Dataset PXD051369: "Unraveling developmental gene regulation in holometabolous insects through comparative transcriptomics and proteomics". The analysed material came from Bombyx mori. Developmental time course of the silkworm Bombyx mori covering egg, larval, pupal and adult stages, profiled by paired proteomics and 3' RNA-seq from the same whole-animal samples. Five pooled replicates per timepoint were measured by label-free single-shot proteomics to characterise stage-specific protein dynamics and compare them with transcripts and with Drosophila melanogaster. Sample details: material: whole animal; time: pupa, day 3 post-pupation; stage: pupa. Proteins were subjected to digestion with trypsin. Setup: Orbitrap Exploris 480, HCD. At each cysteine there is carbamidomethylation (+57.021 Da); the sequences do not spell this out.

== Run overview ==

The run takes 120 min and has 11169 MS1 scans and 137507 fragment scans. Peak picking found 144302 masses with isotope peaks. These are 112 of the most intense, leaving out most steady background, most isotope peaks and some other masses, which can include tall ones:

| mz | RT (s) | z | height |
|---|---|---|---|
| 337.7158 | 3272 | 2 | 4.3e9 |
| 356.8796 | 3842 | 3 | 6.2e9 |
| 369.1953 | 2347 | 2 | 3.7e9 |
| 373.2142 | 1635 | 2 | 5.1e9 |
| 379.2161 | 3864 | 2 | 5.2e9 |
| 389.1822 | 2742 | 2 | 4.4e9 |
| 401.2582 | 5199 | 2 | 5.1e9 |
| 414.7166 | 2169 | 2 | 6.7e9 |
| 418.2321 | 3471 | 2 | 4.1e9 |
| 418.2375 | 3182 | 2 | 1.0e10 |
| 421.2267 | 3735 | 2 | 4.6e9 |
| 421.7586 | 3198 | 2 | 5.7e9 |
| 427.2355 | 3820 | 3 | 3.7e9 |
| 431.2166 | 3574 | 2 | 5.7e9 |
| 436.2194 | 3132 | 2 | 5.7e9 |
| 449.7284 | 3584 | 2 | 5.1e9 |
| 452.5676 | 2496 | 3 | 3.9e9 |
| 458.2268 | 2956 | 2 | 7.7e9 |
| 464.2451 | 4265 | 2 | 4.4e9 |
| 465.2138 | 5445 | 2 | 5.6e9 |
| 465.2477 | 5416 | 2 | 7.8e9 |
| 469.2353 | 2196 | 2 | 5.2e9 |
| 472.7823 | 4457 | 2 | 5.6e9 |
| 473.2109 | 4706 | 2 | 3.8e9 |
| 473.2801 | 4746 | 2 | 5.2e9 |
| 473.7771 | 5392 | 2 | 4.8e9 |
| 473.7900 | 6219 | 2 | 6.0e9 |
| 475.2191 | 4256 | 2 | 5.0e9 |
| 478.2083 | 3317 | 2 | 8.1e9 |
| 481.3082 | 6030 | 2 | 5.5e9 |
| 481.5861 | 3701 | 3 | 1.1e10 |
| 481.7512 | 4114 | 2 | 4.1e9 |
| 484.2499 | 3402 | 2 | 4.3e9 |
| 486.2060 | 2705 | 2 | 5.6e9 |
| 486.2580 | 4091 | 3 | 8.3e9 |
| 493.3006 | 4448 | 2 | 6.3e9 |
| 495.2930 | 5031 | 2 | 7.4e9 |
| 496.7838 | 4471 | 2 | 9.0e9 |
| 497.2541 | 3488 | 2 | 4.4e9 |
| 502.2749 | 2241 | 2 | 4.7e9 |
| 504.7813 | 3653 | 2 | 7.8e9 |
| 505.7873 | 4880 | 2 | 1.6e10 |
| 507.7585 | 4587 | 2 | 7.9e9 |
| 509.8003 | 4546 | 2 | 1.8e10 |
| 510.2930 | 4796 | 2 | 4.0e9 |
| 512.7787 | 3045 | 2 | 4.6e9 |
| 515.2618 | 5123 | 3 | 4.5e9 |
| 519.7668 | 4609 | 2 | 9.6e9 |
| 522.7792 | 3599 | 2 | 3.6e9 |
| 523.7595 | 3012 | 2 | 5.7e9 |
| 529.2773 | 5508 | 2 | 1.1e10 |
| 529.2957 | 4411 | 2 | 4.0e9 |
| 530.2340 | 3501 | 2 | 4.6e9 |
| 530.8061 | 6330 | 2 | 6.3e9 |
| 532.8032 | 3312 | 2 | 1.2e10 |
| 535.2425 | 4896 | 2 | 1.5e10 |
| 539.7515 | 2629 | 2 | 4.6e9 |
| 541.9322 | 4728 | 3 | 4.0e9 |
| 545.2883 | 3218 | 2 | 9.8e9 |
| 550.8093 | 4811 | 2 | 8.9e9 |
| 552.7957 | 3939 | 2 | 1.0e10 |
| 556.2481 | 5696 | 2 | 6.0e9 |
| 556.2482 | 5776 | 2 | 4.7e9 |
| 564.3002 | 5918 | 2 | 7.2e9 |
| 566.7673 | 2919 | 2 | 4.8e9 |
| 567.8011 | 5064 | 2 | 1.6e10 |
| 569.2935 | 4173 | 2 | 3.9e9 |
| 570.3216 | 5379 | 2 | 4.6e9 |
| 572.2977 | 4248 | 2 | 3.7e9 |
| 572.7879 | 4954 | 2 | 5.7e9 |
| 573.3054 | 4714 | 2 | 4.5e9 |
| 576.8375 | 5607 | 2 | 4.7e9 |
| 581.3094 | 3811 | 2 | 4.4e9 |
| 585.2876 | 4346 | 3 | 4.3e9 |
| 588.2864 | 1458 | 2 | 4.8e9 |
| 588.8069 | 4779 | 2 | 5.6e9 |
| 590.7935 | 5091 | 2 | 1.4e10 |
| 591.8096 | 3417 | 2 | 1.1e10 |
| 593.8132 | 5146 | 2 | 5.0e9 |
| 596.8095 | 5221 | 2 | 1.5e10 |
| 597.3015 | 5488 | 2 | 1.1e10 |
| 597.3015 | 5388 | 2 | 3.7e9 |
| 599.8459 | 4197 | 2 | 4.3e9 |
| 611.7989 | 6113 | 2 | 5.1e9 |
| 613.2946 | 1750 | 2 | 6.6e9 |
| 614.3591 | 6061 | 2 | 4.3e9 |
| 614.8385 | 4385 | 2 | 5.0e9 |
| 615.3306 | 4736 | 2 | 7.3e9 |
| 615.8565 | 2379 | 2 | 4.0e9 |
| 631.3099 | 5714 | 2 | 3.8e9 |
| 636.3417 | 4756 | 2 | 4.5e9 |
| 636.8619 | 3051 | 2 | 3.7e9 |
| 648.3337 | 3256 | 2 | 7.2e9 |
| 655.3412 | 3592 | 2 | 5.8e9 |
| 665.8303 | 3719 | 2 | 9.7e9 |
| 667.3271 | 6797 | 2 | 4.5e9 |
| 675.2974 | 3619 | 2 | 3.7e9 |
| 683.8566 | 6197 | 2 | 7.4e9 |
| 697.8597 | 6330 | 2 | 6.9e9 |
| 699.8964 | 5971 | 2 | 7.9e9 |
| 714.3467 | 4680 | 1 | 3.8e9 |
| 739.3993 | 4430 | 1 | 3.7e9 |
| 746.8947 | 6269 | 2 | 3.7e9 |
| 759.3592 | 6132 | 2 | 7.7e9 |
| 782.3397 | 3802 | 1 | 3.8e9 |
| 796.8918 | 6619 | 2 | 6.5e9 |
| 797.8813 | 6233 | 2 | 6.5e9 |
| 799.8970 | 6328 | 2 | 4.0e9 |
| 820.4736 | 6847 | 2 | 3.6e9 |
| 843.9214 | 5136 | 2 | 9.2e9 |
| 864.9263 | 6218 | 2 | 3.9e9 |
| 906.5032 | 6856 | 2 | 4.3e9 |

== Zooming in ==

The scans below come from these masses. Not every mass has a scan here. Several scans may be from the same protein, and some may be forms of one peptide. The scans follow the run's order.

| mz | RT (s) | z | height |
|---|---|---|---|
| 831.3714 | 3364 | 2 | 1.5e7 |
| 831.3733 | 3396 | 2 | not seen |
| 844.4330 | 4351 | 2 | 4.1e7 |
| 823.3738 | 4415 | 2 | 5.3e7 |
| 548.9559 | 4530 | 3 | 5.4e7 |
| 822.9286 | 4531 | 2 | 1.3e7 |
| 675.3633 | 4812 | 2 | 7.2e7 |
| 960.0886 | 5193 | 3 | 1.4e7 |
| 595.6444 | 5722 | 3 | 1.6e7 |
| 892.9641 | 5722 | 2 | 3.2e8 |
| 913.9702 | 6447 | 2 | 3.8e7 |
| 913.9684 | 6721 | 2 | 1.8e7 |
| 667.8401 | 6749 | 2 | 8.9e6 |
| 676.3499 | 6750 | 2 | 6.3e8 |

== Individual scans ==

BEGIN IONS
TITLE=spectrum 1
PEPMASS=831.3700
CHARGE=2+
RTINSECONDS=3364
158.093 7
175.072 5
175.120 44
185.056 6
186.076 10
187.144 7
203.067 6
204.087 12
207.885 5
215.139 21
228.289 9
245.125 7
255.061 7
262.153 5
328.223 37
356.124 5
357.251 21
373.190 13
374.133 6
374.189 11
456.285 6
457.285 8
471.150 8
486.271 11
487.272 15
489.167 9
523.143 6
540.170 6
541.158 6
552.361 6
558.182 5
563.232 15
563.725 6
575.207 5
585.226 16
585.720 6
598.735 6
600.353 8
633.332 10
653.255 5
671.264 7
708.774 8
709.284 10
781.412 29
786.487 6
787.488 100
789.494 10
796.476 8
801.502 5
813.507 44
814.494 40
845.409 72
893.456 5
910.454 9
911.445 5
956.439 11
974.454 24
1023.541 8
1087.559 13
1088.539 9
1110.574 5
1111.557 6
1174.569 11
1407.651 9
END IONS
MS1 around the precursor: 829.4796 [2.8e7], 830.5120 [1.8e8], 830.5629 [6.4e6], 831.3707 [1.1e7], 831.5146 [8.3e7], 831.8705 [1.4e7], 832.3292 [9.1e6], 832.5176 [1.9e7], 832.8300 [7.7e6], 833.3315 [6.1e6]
Ion assignments: 845.409 = y7, 781.412 = y7-CH4SO, 974.454 = y8, 357.251 = y3, 1174.569 = y10, 956.439 = y8-H2O, 633.332 = y5, 489.167 = internal-EPDM(+15.99), 910.454 = y8-CH4SO, 471.150 = b5-NH3, 1023.541 = y9-CH4SO, 671.264 = b7-NH3, 203.067 = b2, 185.056 = b2-H2O, 374.133 = b4, 558.182 = b6-NH3, 1110.574 = y10-CH4SO, 575.207 = b6, 175.072 = a2, 356.124 = b4-H2O
Interpretation: DSGNNSLEPDM(+15.99)EPLK
ID confidence: 99%

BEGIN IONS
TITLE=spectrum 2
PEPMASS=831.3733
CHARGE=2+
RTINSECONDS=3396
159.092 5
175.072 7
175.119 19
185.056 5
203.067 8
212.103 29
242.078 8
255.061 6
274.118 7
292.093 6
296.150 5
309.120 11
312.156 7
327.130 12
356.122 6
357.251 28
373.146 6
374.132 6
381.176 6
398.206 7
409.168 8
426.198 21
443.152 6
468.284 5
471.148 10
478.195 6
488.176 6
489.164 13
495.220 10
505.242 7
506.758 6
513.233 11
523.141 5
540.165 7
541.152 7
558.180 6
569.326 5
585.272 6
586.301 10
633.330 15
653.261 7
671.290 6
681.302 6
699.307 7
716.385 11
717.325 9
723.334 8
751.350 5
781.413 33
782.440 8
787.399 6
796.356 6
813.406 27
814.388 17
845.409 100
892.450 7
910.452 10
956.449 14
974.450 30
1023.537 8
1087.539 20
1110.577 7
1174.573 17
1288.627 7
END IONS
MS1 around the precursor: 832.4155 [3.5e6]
The same precursor as scan 1. The peaks in common include scan 1's b2, b4, y3, y5, y7, y8 and y10.
Ion assignments: 845.409 = y7, 781.413 = y7-CH4SO, 974.450 = y8, 357.251 = y3, 1087.539 = y9, 1174.573 = y10, 633.330 = y5, 956.449 = y8-H2O, 489.164 = internal-EPDM(+15.99), 910.452 = y8-CH4SO, 471.148 = b5-NH3, 203.067 = b2, 1023.537 = y9-CH4SO, 242.078 = b3-H2O, 699.307 = internal-PDM(+15.99)EPL, 1110.577 = y10-CH4SO, 175.072 = a2, 488.176 = b5, 374.132 = b4, 373.146 = internal-SGNN, 558.180 = b6-NH3, 356.122 = b4-H2O, 185.056 = b2-H2O, 468.284 = y4-H2O
Interpretation: DSGNNSLEPDM(+15.99)EPLK
ID confidence: 99%

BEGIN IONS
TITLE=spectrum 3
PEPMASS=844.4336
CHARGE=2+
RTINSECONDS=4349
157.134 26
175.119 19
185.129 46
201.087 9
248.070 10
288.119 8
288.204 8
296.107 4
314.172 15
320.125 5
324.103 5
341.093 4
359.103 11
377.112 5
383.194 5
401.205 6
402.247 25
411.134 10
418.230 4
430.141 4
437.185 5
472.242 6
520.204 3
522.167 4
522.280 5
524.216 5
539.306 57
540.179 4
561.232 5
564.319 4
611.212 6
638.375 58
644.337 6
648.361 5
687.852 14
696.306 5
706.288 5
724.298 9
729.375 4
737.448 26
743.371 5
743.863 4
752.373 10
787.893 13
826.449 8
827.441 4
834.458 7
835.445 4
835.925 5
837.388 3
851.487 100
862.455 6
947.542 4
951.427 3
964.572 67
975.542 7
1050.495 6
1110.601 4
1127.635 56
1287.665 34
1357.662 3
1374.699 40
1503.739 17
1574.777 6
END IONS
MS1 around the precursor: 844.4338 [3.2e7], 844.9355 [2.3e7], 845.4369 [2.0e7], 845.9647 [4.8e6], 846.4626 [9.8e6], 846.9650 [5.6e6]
Ion assignments: no ion series assigned
Interpretation: no confident match

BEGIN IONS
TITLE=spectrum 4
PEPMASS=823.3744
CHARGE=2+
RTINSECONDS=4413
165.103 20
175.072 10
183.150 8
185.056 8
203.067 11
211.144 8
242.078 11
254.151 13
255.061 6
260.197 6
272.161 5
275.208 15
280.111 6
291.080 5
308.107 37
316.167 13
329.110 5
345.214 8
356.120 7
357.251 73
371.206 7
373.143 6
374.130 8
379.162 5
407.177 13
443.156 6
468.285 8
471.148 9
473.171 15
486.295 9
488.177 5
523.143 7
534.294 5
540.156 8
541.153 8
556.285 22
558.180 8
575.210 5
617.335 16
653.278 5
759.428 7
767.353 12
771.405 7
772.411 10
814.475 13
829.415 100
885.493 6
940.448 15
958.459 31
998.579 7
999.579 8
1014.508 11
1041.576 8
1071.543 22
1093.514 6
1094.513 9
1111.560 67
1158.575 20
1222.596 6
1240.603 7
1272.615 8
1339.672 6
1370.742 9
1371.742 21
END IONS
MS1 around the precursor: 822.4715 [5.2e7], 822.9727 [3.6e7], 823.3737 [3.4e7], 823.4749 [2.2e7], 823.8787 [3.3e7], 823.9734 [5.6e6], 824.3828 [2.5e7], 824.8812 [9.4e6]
Relative to scan 1, the neutral mass is about 15.99 Da lighter. Recurring here: that scan's b2, b4, b6 and y3. Moved by the same mass: that scan's y5 to 617.335, y7 to 829.415, y8 to 958.459, y10 to 1158.575.
Ion assignments: 829.415 = y7, 357.251 = y3, 958.459 = y8, 1071.543 = y9, 1158.575 = y10, 617.335 = y5, 473.171 = internal-EPDM, 940.448 = y8-H2O, 203.067 = b2, 242.078 = b3-H2O, 175.072 = a2, 486.295 = y4, 471.148 = b5-NH3, 211.144 = internal-PL, 1272.615 = y11, 558.180 = b6-NH3, 185.056 = b2-H2O, 183.150 = internal-PL-CO, 468.285 = y4-H2O, 374.130 = b4, 356.120 = b4-H2O, 260.197 = y2, 488.177 = b5, 575.210 = b6
Interpretation: DSGNNSLEPDMEPLK
ID confidence: 99%
Looks chimeric with: FCVEPPCGQLNPTK (2+), giving 308.107 = b2, 345.214 = y3, 407.177 = b3, 1014.508 = y9, 1111.560 = y10, 1240.603 = y11, 1339.672 = y12

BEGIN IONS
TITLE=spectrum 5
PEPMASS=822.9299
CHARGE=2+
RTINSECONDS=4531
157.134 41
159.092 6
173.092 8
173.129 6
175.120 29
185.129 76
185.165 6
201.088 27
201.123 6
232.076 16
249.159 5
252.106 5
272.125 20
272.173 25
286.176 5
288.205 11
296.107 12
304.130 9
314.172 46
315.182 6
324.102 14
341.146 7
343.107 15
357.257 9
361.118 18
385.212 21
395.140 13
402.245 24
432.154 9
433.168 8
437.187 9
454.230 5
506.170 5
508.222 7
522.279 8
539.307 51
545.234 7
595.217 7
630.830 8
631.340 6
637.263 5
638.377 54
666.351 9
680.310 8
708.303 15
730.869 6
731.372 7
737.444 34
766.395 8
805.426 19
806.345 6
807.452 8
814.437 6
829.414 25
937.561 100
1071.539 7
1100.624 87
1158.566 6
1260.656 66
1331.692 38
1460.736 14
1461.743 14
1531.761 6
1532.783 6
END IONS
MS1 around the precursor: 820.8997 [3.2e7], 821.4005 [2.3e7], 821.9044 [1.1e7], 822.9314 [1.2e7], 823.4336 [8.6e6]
Ion assignments: 937.561 = y8, 1100.624 = y9, 185.129 = b2, 1260.656 = y10, 638.377 = y5, 539.307 = y4, 314.172 = b3, 157.134 = a2, 1331.692 = y11, 737.444 = y6, 175.120 = y1, 201.088 = internal-AE, 402.245 = y3, 385.212 = b4, 272.125 = internal-AEA, 361.118 = internal-EAC, 232.076 = internal-AC, 708.303 = b6, 343.107 = internal-EAC-H2O, 1461.743 = y12 isotope, 324.102 = internal-CY, 1460.736 = y12, 395.140 = internal-ACY, 296.107 = internal-CY-CO, 288.205 = y2, 666.351 = y11 2+, 437.187 = internal-CYI, 432.154 = internal-AEAC, 680.310 = a6, 630.830 = y10 2+, 173.092 = internal-AE-CO, 522.279 = y4-NH3, 807.452 = y7-NH3, 766.395 = y13 2+, 731.372 = y12 2+ isotope, 508.222 = internal-ACYI, 730.869 = y12 2+, 201.123 = internal-IS, 173.129 = internal-IS-CO, 1531.761 = y13, 286.176 = a3
Interpretation: IAEACYISVVHNIR
ID confidence: 99%

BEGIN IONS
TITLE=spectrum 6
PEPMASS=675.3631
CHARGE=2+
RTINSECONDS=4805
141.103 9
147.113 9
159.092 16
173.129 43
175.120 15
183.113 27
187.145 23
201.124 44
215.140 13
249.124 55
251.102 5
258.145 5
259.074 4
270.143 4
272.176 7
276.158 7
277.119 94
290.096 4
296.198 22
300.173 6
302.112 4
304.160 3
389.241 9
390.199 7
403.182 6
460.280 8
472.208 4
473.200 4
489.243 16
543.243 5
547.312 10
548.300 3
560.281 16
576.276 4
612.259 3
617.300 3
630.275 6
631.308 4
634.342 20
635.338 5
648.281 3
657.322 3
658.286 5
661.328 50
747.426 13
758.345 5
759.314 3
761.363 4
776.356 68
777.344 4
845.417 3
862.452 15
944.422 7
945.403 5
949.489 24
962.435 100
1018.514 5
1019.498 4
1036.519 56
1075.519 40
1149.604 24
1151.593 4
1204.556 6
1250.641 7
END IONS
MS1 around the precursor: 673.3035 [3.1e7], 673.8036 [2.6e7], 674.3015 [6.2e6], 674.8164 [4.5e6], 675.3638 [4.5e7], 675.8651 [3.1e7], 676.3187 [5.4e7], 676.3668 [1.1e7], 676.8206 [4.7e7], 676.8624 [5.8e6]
Ion assignments: 1036.519 = y10, 201.124 = b2, 173.129 = a2, 183.113 = b2-H2O, 949.489 = y9, 1149.604 = y11, 296.198 = b3-H2O, 634.342 = y6, 862.452 = y8, 747.426 = y7, 547.312 = y5, 147.113 = y1, 389.241 = y3, 460.280 = y4, 276.158 = y2, 1250.641 = y12, 403.182 = internal-LSSD, 258.145 = y2-H2O, 1018.514 = y10-H2O, 1019.498 = y10-NH3
Interpretation: VTLSSDLSSALEK
ID confidence: 99%
Looks chimeric with: FEIWDTAGQER (2+), giving 175.120 = y1, 277.119 = b2, 304.160 = y2, 489.243 = y4, 560.281 = y5, 661.328 = y6, 776.356 = y7, 962.435 = y8, 1075.519 = y9, 1204.556 = y10

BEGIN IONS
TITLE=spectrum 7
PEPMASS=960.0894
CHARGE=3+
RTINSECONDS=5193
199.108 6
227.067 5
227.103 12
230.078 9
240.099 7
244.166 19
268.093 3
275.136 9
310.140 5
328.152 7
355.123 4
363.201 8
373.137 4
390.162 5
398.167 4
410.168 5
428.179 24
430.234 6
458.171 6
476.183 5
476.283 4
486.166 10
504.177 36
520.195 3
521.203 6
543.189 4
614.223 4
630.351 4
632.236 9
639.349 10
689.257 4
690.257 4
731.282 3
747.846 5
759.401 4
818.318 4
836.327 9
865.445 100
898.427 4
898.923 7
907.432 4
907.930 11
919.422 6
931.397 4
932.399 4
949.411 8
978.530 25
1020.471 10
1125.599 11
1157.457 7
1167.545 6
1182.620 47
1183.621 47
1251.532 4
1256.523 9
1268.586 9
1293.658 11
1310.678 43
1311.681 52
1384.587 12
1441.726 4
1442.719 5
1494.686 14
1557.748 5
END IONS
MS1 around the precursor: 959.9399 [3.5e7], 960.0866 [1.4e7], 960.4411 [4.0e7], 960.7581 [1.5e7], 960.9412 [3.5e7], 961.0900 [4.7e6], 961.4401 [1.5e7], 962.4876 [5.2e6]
Ion assignments: 244.166 = y2, 1494.686 = y13, 1384.587 = b12, 1020.471 = y9, 1256.523 = b11, 1268.586 = y11, 230.078 = b2, 1157.457 = b10, 919.422 = y8, 1167.545 = y10, 430.234 = y4, 747.846 = y13 2+, 630.351 = y6, 759.401 = y7
Interpretation: NDDDGVQHFEVQPETFTCESIGEPK
ID confidence: 99%

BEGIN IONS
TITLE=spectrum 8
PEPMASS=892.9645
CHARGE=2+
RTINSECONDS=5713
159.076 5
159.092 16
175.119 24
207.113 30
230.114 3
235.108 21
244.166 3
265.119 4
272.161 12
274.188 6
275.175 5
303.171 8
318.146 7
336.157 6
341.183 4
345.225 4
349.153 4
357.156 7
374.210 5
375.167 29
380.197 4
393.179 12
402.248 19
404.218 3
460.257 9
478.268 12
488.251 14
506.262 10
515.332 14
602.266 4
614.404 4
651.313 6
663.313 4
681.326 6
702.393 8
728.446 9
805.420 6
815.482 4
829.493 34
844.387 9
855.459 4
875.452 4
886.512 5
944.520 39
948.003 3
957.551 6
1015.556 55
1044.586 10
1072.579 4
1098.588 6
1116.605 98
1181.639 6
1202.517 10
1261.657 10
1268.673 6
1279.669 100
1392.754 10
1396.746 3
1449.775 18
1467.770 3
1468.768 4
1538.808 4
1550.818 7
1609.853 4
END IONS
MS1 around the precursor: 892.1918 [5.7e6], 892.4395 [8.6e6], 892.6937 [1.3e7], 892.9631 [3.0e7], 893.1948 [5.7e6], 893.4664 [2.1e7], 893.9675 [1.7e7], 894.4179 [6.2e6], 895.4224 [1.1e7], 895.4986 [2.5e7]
Ion assignments: 1279.669 = y12, 1116.605 = y11, 1015.556 = y10, 944.520 = y9, 829.493 = y8, 207.113 = a2, 375.167 = b4-H2O, 175.119 = y1, 235.108 = b2, 402.248 = y4, 1449.775 = y14, 488.251 = b5-H2O, 515.332 = y5, 478.268 = a5, 272.161 = internal-TGL, 393.179 = b4, 506.262 = b5, 1392.754 = y13, 1261.657 = y12-H2O, 728.446 = y7, 1550.818 = y15, 318.146 = b3-H2O, 651.313 = b6-H2O, 336.157 = b3, 274.188 = y2, 1098.588 = y11-H2O, 159.076 = internal-TG, 614.404 = y6, 265.119 = internal-YT, 345.225 = y3
Interpretation: SFTGLYTADTNVIGAVR
ID confidence: 99%

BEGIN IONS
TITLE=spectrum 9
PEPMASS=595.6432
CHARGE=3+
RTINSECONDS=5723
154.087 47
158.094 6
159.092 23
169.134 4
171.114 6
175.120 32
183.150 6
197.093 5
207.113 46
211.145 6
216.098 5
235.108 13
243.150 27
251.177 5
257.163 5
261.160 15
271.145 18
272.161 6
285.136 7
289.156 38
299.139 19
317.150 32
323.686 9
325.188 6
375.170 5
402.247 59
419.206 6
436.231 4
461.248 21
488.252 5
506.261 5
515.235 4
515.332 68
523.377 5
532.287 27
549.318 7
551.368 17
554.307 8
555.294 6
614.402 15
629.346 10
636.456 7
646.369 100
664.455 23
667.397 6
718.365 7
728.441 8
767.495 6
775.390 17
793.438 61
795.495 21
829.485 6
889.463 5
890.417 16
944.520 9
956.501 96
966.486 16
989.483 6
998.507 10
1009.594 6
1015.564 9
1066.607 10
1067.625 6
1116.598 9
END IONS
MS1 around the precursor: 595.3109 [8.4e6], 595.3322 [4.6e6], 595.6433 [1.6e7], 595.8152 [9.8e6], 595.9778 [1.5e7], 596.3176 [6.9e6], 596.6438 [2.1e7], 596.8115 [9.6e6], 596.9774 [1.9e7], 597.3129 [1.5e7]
The same neutral mass as scan 8, at another charge and at about the same time. Recurring here: that scan's y4, y5, y6, y7, y8, y9, y10 and y11.
Ion assignments: 515.332 = y5, 402.247 = y4, 207.113 = a2, 175.120 = y1, 614.402 = y6, 235.108 = b2, 1116.598 = y11, 1015.564 = y10, 944.520 = y9, 728.441 = y7, 272.161 = internal-TGL, 158.094 = y1-NH3, 829.485 = y8, 488.252 = b5-H2O, 506.261 = b5, 257.163 = y2-NH3, 375.170 = b4-H2O
Interpretation: SFTGLYTADTNVIGAVR
ID confidence: 99%

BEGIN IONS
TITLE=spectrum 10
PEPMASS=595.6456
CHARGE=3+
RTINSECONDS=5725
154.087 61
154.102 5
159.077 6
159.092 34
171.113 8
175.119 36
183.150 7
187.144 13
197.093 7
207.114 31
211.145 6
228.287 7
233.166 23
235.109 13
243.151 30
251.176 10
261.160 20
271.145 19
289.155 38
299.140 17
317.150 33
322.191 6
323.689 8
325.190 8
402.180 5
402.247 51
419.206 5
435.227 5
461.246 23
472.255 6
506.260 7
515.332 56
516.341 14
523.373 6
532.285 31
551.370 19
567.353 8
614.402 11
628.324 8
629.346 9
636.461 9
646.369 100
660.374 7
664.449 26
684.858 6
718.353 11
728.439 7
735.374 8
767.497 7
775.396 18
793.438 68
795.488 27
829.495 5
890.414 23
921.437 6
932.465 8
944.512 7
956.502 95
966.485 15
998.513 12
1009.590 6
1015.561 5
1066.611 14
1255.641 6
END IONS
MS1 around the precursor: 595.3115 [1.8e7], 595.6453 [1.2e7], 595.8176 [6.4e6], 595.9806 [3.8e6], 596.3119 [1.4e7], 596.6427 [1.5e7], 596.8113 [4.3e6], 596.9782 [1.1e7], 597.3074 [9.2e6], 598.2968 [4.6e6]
Same neutral mass as scan 8, in a different charge state and at about the same time. The peaks in common include scan 8's y1, y4, y5, y6, y7, y8, y9 and y10.
Ion assignments: 515.332 = y5, 402.247 = y4, 175.119 = y1, 207.114 = a2, 235.109 = b2, 998.513 = y10-NH3, 614.402 = y6, 944.512 = y9, 728.439 = y7, 506.260 = b5, 829.495 = y8, 1015.561 = y10
Interpretation: SFTGLYTADTNVIGAVR
ID confidence: 99%

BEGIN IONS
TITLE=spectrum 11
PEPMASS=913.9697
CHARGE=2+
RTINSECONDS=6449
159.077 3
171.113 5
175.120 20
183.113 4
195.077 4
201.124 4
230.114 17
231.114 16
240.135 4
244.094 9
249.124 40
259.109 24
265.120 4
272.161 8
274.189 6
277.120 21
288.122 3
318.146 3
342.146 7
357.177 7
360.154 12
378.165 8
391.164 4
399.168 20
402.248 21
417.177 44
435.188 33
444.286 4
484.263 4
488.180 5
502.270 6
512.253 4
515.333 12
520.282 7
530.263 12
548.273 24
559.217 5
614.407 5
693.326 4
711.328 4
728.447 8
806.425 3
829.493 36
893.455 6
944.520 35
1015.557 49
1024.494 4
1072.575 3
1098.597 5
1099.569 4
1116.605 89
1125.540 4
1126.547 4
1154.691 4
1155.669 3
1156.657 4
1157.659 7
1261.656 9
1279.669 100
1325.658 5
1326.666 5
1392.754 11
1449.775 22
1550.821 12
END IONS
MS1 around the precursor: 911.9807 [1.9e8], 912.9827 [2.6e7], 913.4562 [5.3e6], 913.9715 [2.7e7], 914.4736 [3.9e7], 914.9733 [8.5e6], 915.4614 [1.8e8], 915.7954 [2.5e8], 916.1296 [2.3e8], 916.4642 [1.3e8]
Relative to scan 10, this peptide measures about 42.01 Da heavier. Shared peaks include that scan's y1, y4, y5, y6, y7, y8, y9 and y10. Moved by the same mass: that scan's b2 to 277.120, b5 to 548.273.
Ion assignments: 1279.669 = y12, 1116.605 = y11, 1015.557 = y10, 417.177 = b4-H2O, 249.124 = a2, 829.493 = y8, 944.520 = y9, 435.188 = b4, 548.273 = b5, 259.109 = b2-H2O, 1449.775 = y14, 277.120 = b2, 402.248 = y4, 175.120 = y1, 515.333 = y5, 530.263 = b5-H2O, 360.154 = b3-H2O, 1550.821 = y15, 1392.754 = y13, 1261.656 = y12-H2O, 728.447 = y7, 272.161 = internal-TGL, 378.165 = b3, 520.282 = a5, 274.189 = y2, 614.407 = y6, 171.113 = internal-GL, 1098.597 = y11-H2O, 265.120 = internal-YT, 1099.569 = y11-NH3, 693.326 = b6-H2O, 159.077 = internal-TG, 288.122 = internal-TAD
Interpretation: (+42.01)-SFTGLYTADTNVIGAVR
ID confidence: 80%

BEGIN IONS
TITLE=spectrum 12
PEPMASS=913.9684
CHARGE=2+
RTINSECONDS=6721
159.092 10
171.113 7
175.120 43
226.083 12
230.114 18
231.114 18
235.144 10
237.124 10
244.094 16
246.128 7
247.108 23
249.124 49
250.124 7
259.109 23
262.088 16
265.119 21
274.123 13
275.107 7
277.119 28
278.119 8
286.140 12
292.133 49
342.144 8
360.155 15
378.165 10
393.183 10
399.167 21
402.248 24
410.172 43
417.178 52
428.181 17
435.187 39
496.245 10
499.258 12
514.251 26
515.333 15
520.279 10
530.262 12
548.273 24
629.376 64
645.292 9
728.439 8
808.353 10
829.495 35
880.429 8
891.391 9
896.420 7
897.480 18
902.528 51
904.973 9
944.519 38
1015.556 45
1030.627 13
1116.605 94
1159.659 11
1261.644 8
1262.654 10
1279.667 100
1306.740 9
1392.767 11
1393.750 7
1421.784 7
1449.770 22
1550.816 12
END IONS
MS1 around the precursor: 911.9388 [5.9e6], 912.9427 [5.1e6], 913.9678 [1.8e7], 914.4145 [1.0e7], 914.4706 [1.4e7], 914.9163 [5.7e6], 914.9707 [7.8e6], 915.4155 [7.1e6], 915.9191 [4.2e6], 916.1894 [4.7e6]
Relative to scan 10, this peptide measures about 42.01 Da heavier. Recurring here: that scan's y1, y4, y5, y7, y8, y9 and y10. Moved by the same mass: scan 10's b2 to 277.119, b5 to 548.273.
Ion assignments: 1279.667 = y12, 1116.605 = y11, 417.178 = b4-H2O, 249.124 = a2, 1015.556 = y10, 175.120 = y1, 435.187 = b4, 944.519 = y9, 829.495 = y8, 277.119 = b2, 402.248 = y4, 548.273 = b5, 259.109 = b2-H2O, 247.108 = internal-YT-H2O, 1449.770 = y14, 265.119 = internal-YT, 515.333 = y5, 360.155 = b3-H2O, 1550.816 = y15, 530.262 = b5-H2O, 1392.767 = y13, 378.165 = b3, 237.124 = internal-YT-CO, 520.279 = a5, 1262.654 = y12-NH3, 904.973 = parent-H2O 2+, 1261.644 = y12-H2O, 728.439 = y7, 171.113 = internal-GL
Interpretation: (+42.01)-SFTGLYTADTNVIGAVR
ID confidence: 85%

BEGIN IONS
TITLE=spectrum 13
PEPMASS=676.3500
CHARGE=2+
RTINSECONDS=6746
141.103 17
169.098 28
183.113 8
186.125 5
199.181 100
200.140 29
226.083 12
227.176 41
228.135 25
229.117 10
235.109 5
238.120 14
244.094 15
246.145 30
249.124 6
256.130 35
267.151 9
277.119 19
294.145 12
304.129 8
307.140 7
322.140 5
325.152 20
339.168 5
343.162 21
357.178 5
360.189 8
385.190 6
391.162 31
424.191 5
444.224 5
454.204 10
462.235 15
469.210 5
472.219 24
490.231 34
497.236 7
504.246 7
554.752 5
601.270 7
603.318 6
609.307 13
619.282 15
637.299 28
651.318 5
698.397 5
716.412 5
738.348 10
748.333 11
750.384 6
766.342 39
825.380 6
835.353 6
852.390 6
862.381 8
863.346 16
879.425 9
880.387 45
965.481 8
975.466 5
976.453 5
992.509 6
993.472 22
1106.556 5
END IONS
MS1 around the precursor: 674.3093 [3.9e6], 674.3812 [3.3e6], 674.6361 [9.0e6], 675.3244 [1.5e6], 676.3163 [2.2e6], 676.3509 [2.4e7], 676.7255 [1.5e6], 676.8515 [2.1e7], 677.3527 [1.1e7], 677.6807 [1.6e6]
Ion assignments: 199.181 = a2, 227.176 = b2, 766.342 = y6-NH3, 256.130 = internal-PAS, 490.231 = internal-PASSF, 391.162 = internal-FEN, 246.145 = y2, 637.299 = internal-PASSFF, 228.135 = y2-H2O, 343.162 = y3-NH3, 238.120 = internal-PAS-H2O, 229.117 = y2-NH3, 360.189 = y3, 304.129 = internal-SSF-H2O, 504.246 = internal-FENL, 852.390 = y7-H2O, 992.509 = b9, 424.191 = internal-FFE, 1106.556 = b10, 469.210 = internal-SSFF, 357.178 = internal-ENL, 322.140 = internal-SSF, 339.168 = internal-ENL-H2O
Interpretation: ILPASSFFENLN
ID confidence: 90%

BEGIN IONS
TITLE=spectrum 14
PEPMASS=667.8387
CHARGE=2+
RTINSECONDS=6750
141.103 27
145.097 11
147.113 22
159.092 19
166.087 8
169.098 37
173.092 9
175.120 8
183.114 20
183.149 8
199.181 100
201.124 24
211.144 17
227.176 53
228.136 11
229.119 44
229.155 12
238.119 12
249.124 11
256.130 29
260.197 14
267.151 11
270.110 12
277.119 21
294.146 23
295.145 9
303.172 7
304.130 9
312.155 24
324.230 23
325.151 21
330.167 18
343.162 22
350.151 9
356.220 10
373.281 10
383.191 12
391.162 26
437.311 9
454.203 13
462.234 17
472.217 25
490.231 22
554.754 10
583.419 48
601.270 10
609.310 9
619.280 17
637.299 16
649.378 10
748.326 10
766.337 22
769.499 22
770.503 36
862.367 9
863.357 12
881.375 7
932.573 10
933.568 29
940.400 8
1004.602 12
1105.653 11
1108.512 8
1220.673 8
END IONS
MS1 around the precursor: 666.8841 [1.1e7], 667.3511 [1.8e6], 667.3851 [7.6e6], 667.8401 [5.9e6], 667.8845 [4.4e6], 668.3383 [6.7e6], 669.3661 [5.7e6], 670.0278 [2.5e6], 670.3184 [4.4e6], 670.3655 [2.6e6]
Ion assignments: 199.181 = a2, 227.176 = b2, 229.119 = y2, 256.130 = internal-PAS, 391.162 = internal-FEN, 324.230 = b3, 766.337 = y6, 343.162 = y3, 490.231 = internal-PASSF, 325.151 = y3-H2O, 619.280 = y5, 637.299 = internal-PASSFF, 238.119 = internal-PAS-H2O, 601.270 = y5-H2O, 748.326 = y6-H2O, 940.400 = y8, 1108.512 = y10
Interpretation: ILPASSFFENLN(-17.03)
ID confidence: 40%
Alternatives: ILPASSFFEN(-17.03)LN (confidence 25%)
Localization is not certain.

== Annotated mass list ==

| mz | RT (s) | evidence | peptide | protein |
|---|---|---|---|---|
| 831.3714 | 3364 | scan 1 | DSGNNSLEPDM(+15.99)EPLK | hJHBP |
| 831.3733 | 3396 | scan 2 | DSGNNSLEPDM(+15.99)EPLK | hJHBP |
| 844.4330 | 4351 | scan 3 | no label | - |
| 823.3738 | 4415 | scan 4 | DSGNNSLEPDMEPLK | hJHBP |
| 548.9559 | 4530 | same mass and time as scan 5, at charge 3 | IAEACYISVVHNIR | hJHBP |
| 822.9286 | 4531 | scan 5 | IAEACYISVVHNIR | hJHBP |
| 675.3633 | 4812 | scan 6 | VTLSSDLSSALEK | hJHBP |
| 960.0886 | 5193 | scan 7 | NDDDGVQHFEVQPETFTCESIGEPK | hJHBP (or a close relative) |
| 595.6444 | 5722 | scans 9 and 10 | SFTGLYTADTNVIGAVR | hJHBP |
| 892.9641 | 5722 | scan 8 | SFTGLYTADTNVIGAVR | hJHBP |
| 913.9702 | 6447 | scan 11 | (+42.01)-SFTGLYTADTNVIGAVR (uncertain) | hJHBP, if the peptide is right |
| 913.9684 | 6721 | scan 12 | (+42.01)-SFTGLYTADTNVIGAVR | hJHBP |
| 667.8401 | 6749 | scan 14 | ILPASSFFENLN(-17.03) (only a guess) | hJHBP, if the peptide is right |
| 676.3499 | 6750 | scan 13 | ILPASSFFENLN | hJHBP |

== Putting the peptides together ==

- Scans 1, 2, 4, 5, 6, 7, 8, 9, 10, 12 and 13: 6 peptides of Hemolymph juvenile hormone binding protein (hJHBP, Q9U555). These scans cover residues 129-145, 152-204, 214-227 and 232-243 of its 243 residues. 1 of the peptides could also come from a close relative. Scans 11 and 14 may belong here too.